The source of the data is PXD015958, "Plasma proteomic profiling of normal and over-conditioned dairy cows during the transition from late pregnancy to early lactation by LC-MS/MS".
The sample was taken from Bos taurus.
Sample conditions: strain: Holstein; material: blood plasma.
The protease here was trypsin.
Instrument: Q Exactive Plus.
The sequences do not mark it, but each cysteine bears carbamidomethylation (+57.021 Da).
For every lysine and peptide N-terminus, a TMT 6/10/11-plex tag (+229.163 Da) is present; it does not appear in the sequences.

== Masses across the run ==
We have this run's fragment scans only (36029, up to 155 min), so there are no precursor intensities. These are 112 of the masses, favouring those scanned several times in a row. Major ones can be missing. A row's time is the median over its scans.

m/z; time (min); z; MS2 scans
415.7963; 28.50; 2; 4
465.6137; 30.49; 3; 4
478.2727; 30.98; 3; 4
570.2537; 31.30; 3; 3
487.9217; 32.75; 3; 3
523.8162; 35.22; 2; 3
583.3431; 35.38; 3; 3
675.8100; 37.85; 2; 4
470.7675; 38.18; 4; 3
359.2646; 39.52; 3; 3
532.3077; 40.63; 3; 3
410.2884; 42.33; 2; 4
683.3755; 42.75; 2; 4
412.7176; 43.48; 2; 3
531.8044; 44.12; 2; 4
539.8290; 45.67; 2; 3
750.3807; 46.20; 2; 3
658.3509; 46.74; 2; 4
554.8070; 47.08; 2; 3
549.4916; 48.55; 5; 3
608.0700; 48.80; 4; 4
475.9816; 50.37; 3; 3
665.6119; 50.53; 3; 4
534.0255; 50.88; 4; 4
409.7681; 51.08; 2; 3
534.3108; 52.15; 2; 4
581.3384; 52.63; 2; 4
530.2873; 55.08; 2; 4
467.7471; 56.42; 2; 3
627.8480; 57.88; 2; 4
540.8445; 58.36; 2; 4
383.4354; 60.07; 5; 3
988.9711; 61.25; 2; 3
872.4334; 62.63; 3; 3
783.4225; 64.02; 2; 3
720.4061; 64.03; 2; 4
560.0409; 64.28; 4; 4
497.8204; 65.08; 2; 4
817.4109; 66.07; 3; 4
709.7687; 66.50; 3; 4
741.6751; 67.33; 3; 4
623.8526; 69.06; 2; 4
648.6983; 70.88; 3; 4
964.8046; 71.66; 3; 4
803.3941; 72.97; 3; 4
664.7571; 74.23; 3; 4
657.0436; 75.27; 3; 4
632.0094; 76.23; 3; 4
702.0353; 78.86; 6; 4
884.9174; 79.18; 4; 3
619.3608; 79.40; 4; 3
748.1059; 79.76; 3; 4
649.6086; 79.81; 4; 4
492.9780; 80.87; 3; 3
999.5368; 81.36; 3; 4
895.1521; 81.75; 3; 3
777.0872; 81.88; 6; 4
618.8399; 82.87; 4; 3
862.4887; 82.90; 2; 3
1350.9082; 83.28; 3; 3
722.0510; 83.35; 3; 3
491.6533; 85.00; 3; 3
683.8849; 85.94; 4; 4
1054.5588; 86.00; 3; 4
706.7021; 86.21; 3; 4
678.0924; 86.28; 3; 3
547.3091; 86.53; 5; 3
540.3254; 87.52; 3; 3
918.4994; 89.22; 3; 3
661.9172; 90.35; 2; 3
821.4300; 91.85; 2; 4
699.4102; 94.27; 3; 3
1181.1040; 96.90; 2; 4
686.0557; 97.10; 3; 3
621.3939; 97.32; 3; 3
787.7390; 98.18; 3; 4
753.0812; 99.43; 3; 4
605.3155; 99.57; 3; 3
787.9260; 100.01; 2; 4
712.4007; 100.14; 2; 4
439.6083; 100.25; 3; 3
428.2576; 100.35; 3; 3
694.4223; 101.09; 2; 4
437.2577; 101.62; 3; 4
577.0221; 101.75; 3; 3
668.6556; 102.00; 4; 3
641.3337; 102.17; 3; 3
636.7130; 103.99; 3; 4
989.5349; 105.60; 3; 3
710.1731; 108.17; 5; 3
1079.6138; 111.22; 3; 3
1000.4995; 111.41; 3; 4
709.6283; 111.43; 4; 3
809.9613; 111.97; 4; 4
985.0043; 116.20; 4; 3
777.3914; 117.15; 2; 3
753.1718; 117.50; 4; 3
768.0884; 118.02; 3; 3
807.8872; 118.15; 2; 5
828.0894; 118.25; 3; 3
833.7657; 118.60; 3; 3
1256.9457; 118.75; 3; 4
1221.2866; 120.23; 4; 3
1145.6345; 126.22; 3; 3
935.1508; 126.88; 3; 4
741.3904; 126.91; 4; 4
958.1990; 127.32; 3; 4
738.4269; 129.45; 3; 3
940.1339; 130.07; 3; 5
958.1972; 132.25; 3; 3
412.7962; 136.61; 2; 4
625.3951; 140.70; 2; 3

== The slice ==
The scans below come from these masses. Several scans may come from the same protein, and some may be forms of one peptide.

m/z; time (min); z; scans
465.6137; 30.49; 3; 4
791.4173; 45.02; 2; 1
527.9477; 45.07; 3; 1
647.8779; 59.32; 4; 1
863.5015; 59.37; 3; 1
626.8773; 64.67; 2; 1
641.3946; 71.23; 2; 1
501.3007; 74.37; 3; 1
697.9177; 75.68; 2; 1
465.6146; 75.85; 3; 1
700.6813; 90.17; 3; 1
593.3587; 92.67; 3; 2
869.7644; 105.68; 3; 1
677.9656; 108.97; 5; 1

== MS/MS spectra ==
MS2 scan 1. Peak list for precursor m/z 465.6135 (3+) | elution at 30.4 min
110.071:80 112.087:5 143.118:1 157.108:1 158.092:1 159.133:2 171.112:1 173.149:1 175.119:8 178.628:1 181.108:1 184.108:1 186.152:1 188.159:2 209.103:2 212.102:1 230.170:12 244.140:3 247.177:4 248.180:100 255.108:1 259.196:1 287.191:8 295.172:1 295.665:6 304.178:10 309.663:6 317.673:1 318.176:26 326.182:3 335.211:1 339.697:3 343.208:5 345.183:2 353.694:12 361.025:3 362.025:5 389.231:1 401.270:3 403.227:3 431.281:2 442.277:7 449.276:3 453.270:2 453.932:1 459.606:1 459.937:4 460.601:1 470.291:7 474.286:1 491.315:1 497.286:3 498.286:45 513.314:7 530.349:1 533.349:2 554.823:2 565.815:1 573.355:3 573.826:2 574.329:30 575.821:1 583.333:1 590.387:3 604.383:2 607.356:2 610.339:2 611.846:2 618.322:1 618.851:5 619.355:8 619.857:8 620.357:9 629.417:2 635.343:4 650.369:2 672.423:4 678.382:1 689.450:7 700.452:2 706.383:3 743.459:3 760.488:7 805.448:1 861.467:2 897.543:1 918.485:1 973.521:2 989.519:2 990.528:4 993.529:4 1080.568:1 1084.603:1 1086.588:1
Match: no peptide assigned

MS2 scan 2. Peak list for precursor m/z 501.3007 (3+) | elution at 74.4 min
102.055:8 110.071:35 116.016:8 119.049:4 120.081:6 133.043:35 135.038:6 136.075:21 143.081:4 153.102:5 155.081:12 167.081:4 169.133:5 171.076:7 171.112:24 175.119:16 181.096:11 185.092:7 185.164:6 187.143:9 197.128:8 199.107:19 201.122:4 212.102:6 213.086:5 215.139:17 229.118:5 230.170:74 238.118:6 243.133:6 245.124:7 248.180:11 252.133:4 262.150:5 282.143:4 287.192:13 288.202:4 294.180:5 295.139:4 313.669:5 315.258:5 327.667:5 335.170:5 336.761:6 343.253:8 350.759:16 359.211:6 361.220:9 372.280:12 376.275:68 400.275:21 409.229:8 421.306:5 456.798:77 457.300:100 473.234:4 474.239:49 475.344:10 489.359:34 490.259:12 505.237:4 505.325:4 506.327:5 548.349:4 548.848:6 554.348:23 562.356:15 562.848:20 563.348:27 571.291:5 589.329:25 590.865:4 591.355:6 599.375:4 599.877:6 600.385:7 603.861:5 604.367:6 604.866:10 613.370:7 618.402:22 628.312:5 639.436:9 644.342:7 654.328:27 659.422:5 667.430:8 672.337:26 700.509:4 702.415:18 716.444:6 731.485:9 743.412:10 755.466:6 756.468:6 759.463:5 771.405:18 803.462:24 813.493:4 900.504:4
Match: EDPTVLELK
Confidence: very high
Source protein: Paraoxonase (PON1, Q2KIW1)
Assigned peaks: imm(E) 102.055; cleaved tag 230.170; b1 359.211; y1 376.275; y6-H2O++ 457.300; b2 474.239; y2 489.359; b3 571.291; y3-H2O 600.385; y3 618.402; a4 644.342; b4-H2O 654.328; b4 672.337; y4 731.485; a5 743.412; b5 771.405

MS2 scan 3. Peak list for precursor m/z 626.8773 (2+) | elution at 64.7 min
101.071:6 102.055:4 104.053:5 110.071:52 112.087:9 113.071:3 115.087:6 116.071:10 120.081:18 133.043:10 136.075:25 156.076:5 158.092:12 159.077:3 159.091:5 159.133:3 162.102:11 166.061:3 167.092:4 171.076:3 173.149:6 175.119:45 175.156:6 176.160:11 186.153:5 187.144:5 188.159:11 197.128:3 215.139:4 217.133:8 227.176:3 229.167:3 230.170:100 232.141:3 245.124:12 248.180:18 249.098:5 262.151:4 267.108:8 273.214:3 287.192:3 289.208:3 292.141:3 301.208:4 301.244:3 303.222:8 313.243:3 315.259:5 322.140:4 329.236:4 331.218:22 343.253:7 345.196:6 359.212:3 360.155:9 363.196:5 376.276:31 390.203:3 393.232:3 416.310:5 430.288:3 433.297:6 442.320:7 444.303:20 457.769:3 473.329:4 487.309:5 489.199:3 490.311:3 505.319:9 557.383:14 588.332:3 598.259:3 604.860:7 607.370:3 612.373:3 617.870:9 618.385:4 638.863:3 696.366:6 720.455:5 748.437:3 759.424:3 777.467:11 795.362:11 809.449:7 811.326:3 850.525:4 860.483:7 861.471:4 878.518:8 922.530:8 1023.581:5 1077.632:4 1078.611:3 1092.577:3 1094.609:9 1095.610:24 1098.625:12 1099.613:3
Match: TLIYGLTSR
Confidence: low
Close rivals: TIIYGSTIR (very low)
Assigned peaks, taking the likeliest candidate: imm(R-NH3) 112.087; imm(Y) 136.075; y1-NH3 158.092; y1 175.119; cleaved tag 230.170; y2-NH3 245.124; y2 262.151; a1 303.222; b1 331.218; y3 363.196; a2 416.310; b2 444.303; b3 557.383; precursor-H2O++ 617.870; y6 696.366; b4 720.455; b5 777.467; y7 809.449; y8 922.530

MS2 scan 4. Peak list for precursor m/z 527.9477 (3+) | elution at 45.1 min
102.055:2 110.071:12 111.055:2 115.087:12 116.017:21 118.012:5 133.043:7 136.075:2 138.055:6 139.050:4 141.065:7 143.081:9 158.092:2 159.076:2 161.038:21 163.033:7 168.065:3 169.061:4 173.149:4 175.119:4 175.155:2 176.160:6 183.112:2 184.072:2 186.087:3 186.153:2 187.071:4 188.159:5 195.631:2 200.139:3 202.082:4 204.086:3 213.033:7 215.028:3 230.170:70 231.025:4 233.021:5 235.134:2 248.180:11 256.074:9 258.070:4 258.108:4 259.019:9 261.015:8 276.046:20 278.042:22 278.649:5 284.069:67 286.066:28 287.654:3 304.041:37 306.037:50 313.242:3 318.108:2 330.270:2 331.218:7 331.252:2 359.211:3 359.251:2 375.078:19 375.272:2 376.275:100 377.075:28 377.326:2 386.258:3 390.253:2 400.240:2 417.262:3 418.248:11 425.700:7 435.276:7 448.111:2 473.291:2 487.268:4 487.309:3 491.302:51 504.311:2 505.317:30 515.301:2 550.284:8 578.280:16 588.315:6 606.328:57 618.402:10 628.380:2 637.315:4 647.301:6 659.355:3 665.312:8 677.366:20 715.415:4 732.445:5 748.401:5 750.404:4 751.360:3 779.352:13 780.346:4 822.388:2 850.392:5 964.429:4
Match: TSCSNANLEK
Confidence: very high
Source protein: Complement C5 (C5, F1MY85)
Assigned peaks: imm(E) 102.055; imm(C(cam)) 133.043; cleaved tag 230.170; b1 331.218; y1-NH3 359.251; y1 376.275; a2 390.253; b2-H2O 400.240; b2 418.248; y2-H2O 487.309; y2 505.317; a3 550.284; b3 578.280; y3 618.402; a4 637.315; b4-H2O 647.301; b4 665.312; y4-NH3 715.415; y4 732.445; a5 751.360; b5 779.352; b6 850.392; b7 964.429

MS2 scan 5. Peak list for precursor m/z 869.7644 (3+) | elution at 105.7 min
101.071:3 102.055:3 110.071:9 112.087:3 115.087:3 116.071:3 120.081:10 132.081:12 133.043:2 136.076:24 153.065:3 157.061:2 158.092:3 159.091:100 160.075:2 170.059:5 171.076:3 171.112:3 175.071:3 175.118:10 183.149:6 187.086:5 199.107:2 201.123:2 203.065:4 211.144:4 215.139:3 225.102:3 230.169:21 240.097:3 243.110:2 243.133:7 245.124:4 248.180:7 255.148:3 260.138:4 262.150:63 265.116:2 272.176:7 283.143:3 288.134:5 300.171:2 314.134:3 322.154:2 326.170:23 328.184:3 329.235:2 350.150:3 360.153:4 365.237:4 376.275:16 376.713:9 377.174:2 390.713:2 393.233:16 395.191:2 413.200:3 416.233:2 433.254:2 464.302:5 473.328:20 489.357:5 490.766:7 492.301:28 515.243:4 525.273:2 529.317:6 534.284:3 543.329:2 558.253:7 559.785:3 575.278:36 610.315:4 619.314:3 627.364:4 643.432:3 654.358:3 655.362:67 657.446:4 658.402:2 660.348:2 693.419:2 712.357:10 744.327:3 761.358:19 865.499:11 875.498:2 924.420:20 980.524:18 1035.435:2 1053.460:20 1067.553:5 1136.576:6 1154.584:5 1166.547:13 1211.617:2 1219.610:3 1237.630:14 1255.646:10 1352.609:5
Match: YVYPLDSSTWIEYWPTDSR
Confidence: high
Source protein: Complement C5 (C5, F1MY85)
Assigned peaks: imm(E) 102.055; imm(R-NH3) 112.087; imm(Y) 136.076; internal-SS-H2O 157.061; y1-NH3 158.092; imm(W) 159.091; internal-PT-CO 171.112; internal-SS 175.071; y1 175.118; internal-PL-CO 183.149; internal-PT 199.107; internal-DS 203.065; internal-PL 211.144; internal-IE-CO 215.139; cleaved tag 230.169; internal-IE 243.133; y2-NH3 245.124; internal-TW-CO 260.138; y2 262.150; internal-WI-CO 272.176; internal-TW 288.134; internal-WI 300.171; internal-PTD 314.134; internal-YW-CO 322.154; internal-PLD 326.170; internal-YW 350.150; y3-NH3 360.153; a1 365.237; y3 377.174; b1 393.233; internal-PLDS 413.200; a2 464.302; b2 492.301; y5-NH3 558.253; y5 575.278; a3 627.364; b3 655.362; y6-NH3 744.327; y6 761.358; b5 865.499; y7 924.420; b6 980.524; y8-H2O 1035.435; y8 1053.460; b7 1067.553; b8-H2O 1136.576; b8 1154.584; y9 1166.547; b9-H2O 1237.630; b9 1255.646; y10 1352.609

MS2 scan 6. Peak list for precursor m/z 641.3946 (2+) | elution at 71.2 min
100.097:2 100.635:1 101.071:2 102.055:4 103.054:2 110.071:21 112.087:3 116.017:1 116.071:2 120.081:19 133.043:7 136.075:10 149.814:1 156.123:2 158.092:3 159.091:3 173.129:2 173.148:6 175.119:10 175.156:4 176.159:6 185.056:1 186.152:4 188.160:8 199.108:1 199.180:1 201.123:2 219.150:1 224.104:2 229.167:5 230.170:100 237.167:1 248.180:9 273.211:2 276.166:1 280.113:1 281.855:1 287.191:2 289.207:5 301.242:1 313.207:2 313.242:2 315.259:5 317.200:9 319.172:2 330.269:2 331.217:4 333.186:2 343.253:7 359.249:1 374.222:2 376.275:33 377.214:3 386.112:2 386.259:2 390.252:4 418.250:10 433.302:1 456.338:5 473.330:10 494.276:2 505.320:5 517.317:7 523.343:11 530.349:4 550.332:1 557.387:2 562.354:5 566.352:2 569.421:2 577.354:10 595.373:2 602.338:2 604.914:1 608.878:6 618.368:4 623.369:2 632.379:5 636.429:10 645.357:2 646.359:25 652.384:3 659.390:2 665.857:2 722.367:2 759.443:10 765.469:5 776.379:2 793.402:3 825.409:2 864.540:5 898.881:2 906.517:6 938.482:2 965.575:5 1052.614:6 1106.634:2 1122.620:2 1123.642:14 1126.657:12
Match: STVELFK
Confidence: very high
Source protein: Paraoxonase (PON1, Q2KIW1)
Assigned peaks: imm(E) 102.055; imm(F) 120.081; cleaved tag 230.170; a1 289.207; b1 317.200; y1-NH3 359.249; y1 376.275; a2 390.252; b2 418.250; b3 517.317; y2 523.343; a4 618.368; precursor-H2O++ 632.379; y3 636.429; b4 646.359; b5 759.443; y4 765.469; y5 864.540; b6 906.517; y6 965.575

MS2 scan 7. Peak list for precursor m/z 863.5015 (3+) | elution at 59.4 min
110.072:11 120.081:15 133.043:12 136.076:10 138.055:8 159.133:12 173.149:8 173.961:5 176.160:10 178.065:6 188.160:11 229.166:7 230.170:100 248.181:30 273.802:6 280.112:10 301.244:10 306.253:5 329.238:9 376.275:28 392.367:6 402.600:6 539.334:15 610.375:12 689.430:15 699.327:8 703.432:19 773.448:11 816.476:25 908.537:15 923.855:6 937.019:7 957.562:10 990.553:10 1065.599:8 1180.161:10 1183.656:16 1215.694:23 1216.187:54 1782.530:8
Match: KETACKPEIAYAYK
Confidence: very high
Source protein: Complement C5 (C5, F1MY85)
Assigned peaks: imm(C(cam)) 133.043; imm(Y) 136.076; cleaved tag 230.170; y1 376.275; y2 539.334; y3 610.375; b6++ 703.432; y4 773.448; b8++ 816.476; b10++ 908.537; y12++ 937.019; y6 957.562; y8 1183.656

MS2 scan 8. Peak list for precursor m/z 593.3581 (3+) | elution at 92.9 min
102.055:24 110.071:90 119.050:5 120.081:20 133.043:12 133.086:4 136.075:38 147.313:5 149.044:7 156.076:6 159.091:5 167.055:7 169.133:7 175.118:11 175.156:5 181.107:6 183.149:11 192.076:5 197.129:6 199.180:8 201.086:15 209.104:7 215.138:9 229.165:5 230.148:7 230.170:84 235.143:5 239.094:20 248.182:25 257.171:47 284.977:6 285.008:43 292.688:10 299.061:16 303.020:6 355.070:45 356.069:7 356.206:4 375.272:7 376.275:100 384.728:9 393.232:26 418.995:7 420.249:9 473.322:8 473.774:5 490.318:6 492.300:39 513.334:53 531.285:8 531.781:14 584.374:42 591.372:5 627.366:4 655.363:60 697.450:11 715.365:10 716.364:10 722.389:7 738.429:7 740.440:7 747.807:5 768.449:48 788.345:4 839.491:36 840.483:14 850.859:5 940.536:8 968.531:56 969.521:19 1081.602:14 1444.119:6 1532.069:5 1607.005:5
Match: YVYIAELLAHK
Confidence: very high
Source protein: Paraoxonase (PON1, Q2KIW1)
Assigned peaks: imm(E) 102.055; imm(H) 110.071; imm(Y) 136.075; internal-AH-CO 181.107; internal-AE 201.086; internal-AH 209.104; cleaved tag 230.170; y2++ 257.171; y3++ 292.688; y1 376.275; b1 393.232; b2 492.300; y2 513.334; y3 584.374; a3 627.366; b3 655.363; y4 697.450; b4 768.449; b5 839.491; a6 940.536; b6 968.531; b7 1081.602

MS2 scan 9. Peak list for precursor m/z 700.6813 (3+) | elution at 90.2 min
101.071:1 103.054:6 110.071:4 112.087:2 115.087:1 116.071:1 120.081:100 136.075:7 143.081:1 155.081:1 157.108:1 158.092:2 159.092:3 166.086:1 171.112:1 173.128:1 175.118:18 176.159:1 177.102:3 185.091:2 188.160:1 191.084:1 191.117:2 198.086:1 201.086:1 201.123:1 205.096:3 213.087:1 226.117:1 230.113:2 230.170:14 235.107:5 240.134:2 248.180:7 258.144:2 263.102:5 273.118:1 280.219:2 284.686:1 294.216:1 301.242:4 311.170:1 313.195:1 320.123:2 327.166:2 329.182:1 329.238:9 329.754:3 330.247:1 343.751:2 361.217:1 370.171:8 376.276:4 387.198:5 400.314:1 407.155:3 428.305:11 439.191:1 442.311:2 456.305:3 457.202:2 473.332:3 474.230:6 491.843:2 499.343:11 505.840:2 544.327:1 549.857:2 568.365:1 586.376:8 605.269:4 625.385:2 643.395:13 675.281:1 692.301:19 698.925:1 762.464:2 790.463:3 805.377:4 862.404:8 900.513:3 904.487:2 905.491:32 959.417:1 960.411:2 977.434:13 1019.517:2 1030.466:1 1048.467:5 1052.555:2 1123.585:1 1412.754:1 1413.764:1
Match: VVASGFDFAN(+0.98)GISMSPDR
Confidence: high
Source protein: Paraoxonase (PON1, Q2KIW1)
Assigned peaks: imm(R-NH3) 112.087; imm(F) 120.081; y1-H2O 157.108; y1-NH3 158.092; internal-VA 171.112; internal-IS-CO 173.128; y1 175.118; internal-GF-CO 177.102; internal-SP 185.091; internal-IS 201.123; internal-GF 205.096; internal-PD 213.087; cleaved tag 230.170; internal-FD-CO 235.107; internal-VAS-H2O 240.134; internal-VAS 258.144; internal-FD 263.102; y2-NH3 273.118; a1 301.242; internal-GFD 320.123; b1 329.238; y3-NH3 370.171; y3 387.198; a2 400.314; internal-SGFD 407.155; b2 428.305; y4-NH3 457.202; y4 474.230; b3 499.343; b4-H2O 568.365; b4 586.376; y5 605.269; b5-H2O 625.385; b5 643.395; y6-NH3 675.281; y6 692.301; a6 762.464; b6 790.463; y7 805.377; y8 862.404; b7 905.491; y9-H2O 959.417; y9-NH3 960.411; y9 977.434; y10-H2O 1030.466; y10 1048.467; b8 1052.555; b9 1123.585

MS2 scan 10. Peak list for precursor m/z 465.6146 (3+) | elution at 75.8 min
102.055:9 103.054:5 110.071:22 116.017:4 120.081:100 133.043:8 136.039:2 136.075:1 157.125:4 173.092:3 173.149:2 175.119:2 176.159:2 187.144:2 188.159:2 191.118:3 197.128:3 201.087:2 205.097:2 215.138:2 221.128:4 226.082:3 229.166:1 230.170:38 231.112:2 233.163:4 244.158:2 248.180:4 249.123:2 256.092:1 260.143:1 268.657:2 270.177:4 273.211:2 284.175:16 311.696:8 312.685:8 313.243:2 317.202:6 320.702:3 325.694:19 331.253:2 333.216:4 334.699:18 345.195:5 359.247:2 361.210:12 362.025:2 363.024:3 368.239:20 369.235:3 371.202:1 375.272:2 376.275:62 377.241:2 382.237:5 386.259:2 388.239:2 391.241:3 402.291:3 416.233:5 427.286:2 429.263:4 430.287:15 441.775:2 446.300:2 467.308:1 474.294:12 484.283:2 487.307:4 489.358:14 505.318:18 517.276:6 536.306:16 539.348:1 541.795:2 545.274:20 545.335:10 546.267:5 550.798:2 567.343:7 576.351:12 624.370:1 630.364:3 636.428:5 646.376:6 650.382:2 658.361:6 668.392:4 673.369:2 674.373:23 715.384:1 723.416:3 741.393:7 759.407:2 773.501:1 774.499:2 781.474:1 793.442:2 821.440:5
Match: DAEITFIK
Confidence: very high
Source protein: Complement C5 (C5, F1MY85)
Assigned peaks: imm(E) 102.055; imm(F) 120.081; cleaved tag 230.170; a1 317.202; b1 345.195; y1-NH3 359.247; y1 376.275; a2 388.239; b2 416.233; y2 489.358; a3 517.276; b3 545.274; a4 630.364; y3 636.428; b4 658.361; b5-H2O 741.393; b5 759.407

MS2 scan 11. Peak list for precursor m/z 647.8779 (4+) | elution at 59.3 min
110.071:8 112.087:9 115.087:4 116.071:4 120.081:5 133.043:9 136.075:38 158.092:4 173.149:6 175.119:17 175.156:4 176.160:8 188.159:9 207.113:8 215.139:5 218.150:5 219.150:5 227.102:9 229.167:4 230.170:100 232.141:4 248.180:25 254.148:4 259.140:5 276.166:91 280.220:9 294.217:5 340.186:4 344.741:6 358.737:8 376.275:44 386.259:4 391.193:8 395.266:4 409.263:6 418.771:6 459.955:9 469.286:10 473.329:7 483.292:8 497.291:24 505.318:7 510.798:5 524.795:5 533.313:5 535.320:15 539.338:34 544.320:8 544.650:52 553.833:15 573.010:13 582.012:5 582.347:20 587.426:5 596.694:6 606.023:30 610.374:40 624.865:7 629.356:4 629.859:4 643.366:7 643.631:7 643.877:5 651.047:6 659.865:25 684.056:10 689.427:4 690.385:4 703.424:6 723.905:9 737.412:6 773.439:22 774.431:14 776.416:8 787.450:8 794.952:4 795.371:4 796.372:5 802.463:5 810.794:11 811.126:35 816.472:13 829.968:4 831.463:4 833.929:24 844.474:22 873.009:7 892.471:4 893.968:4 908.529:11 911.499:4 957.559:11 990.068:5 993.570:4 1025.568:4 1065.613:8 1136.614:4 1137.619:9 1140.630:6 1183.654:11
Same neutral mass as scan 7, at another charge and at about the same time. Shared peaks include scan 7's b8++, b10++, y1, y2, y3, y4, y6 and y8.
Match: KETACKPEIAYAYK
Confidence: very high
Source protein: Complement C5 (C5, F1MY85)
Assigned peaks: imm(C(cam)) 133.043; imm(Y) 136.075; cleaved tag 230.170; b1++ 294.217; internal-PEI 340.186; b2++ 358.737; y1 376.275; b3++ 409.263; b6+++ 469.286; b5++ 524.795; y2 539.338; b8+++ 544.650; b9+++ 582.347; b1 587.426; b10+++ 606.023; y3 610.374; b12+++ 684.056; b6++ 703.424; y4 773.439; b8++ 816.472; y5 844.474; b9++ 873.009; b10++ 908.529; y6 957.559; b11++ 990.068; y8 1183.654

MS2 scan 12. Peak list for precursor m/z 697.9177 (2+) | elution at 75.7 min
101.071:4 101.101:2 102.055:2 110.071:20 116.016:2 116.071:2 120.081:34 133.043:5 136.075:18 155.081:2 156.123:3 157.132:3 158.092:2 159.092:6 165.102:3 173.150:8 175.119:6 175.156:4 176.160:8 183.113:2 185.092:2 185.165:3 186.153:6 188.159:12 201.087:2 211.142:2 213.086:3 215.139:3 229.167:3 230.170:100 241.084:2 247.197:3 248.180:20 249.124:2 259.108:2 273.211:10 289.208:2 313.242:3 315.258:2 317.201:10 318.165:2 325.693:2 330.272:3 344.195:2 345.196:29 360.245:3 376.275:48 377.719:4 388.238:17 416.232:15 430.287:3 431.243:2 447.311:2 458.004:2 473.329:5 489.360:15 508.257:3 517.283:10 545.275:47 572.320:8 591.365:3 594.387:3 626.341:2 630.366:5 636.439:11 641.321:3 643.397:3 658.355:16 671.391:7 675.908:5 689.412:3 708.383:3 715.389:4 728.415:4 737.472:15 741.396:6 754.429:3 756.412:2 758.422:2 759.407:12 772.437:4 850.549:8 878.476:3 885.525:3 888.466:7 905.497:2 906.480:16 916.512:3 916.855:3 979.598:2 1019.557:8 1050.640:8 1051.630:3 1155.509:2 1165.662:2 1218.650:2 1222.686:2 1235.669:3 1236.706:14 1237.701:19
Same neutral mass as scan 10, at another charge and at about the same time. The peaks in common include that scan's b1, b2, b3, b4, b5, y1 and y2.
Match: DAEITFIK
Confidence: very high
Source protein: Complement C5 (C5, F1MY85)
Assigned peaks: imm(E) 102.055; imm(F) 120.081; internal-AE 201.087; internal-IT 215.139; cleaved tag 230.170; internal-TF 249.124; a1 317.201; b1 345.196; y1 376.275; a2 388.238; b2 416.232; y2 489.360; a3 517.283; b3 545.275; a4 630.366; b4 658.355; precursor-NH3++ 689.412; y4 737.472; b5-H2O 741.396; b5 759.407; y5 850.549; a6 878.476; b6-H2O 888.466; b6 906.480; y6 979.598; b7 1019.557; y7 1050.640

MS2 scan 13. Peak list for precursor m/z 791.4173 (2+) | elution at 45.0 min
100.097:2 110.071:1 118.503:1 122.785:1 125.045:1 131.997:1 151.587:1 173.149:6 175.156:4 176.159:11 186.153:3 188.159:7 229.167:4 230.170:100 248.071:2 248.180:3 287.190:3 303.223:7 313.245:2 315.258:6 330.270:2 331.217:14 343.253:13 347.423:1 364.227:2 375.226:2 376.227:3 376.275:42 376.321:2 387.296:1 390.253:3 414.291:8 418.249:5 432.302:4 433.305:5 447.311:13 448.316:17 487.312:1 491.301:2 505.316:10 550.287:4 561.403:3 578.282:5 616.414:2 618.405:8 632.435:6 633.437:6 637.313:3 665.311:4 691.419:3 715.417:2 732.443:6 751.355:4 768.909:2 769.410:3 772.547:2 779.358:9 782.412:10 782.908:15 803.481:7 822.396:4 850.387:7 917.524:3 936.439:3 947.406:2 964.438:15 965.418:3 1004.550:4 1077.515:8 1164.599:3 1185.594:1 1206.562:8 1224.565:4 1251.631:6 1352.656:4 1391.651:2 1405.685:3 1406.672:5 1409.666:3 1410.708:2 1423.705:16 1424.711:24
Same neutral mass as scan 4, in a different charge state and at about the same time. The peaks in common include scan 4's b4, b5, b6, b7, y1, y2, y3 and y4.
Match: TSCSNANLEK
Confidence: very high
Source protein: Complement C5 (C5, F1MY85)
Assigned peaks: cleaved tag 230.170; a1 303.223; b1 331.217; y1 376.275; a2 390.253; b2 418.249; y2-H2O 487.312; y2 505.316; a3 550.287; b3 578.282; y3 618.405; a4 637.313; b4 665.311; y4-NH3 715.417; y4 732.443; a5 751.355; b5 779.358; precursor-H2O++ 782.412; precursor-NH3++ 782.908; y5 803.481; a6 822.396; b6 850.387; y6 917.524; a7 936.439; b7-NH3 947.406; b7 964.438; y7 1004.550; b8 1077.515; y8 1164.599; b9 1206.562; y9 1251.631

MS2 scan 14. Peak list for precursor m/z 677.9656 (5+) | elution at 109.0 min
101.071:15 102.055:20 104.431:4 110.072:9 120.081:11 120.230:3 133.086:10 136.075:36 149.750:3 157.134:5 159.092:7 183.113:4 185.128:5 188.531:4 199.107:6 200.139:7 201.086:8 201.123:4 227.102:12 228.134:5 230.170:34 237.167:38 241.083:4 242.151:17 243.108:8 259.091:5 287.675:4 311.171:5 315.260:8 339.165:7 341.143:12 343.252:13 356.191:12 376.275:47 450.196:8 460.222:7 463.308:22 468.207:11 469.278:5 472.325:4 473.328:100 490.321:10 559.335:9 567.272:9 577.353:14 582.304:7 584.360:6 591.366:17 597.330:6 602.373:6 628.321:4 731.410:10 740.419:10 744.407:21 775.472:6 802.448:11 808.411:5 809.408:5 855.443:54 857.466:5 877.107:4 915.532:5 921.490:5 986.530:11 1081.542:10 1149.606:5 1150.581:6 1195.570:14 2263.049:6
Match: IFSYDPENPPGSEVLQIQNILAEEPK
Confidence: very high
Source protein: Paraoxonase (PON1, Q2KIW1)
Assigned peaks: imm(Q) 101.071; imm(E) 102.055; imm(F) 120.081; imm(Y) 136.075; internal-LA-CO 157.134; internal-LA 185.128; internal-PE-CO 199.107; internal-NI-CO 200.139; internal-AE 201.086; internal-PE 227.102; internal-NI 228.134; cleaved tag 230.170; y2++ 237.167; internal-EE-H2O 241.083; internal-LQ 242.151; internal-QN 243.108; internal-EE 259.091; a1 315.260; internal-PPGS 339.165; internal-PEN 341.143; b1 343.252; internal-IQN 356.191; y1 376.275; internal-PPGSE 468.207; internal-IQNI 469.278; y2 473.328; b2 490.321; internal-PPGSEV 567.272; b3 577.353; y3-H2O 584.360; y3 602.373; y4 731.410; b4 740.419; y5 802.448; b5 855.443; y6 915.532; b7 1081.542; b8 1195.570

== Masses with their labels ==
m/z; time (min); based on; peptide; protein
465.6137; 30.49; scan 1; not assigned; -
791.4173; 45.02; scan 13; TSCSNANLEK; Complement C5 (F1MY85)
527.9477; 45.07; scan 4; TSCSNANLEK; Complement C5 (F1MY85)
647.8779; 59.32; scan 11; KETACKPEIAYAYK; Complement C5 (F1MY85)
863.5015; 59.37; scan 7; KETACKPEIAYAYK; Complement C5 (F1MY85)
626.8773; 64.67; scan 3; TLIYGLTSR (uncertain); -
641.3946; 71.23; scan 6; STVELFK; PON1
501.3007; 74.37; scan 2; EDPTVLELK; PON1
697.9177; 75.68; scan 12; DAEITFIK; Complement C5 (F1MY85)
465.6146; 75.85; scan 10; DAEITFIK; Complement C5 (F1MY85)
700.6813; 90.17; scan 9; VVASGFDFAN(+0.98)GISMSPDR; PON1
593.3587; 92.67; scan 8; YVYIAELLAHK; PON1
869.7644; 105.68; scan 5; YVYPLDSSTWIEYWPTDSR; Complement C5 (F1MY85)
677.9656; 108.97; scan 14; IFSYDPENPPGSEVLQIQNILAEEPK; PON1

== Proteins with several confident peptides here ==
- Scans 2, 6, 8, 9 and 14: 5 peptides of Paraoxonase (PON1, Q2KIW1). These scans cover residues 93-101, 139-145, 215-232, 234-244 and 291-316 of its 355 residues.
- Scans 4, 5, 7, 10, 11, 12 and 13: 4 peptides of Complement C5 (C5, F1MY85). These scans cover residues 1547-1560, 1593-1600, 1602-1611 and 1633-1651 of its 1677 residues.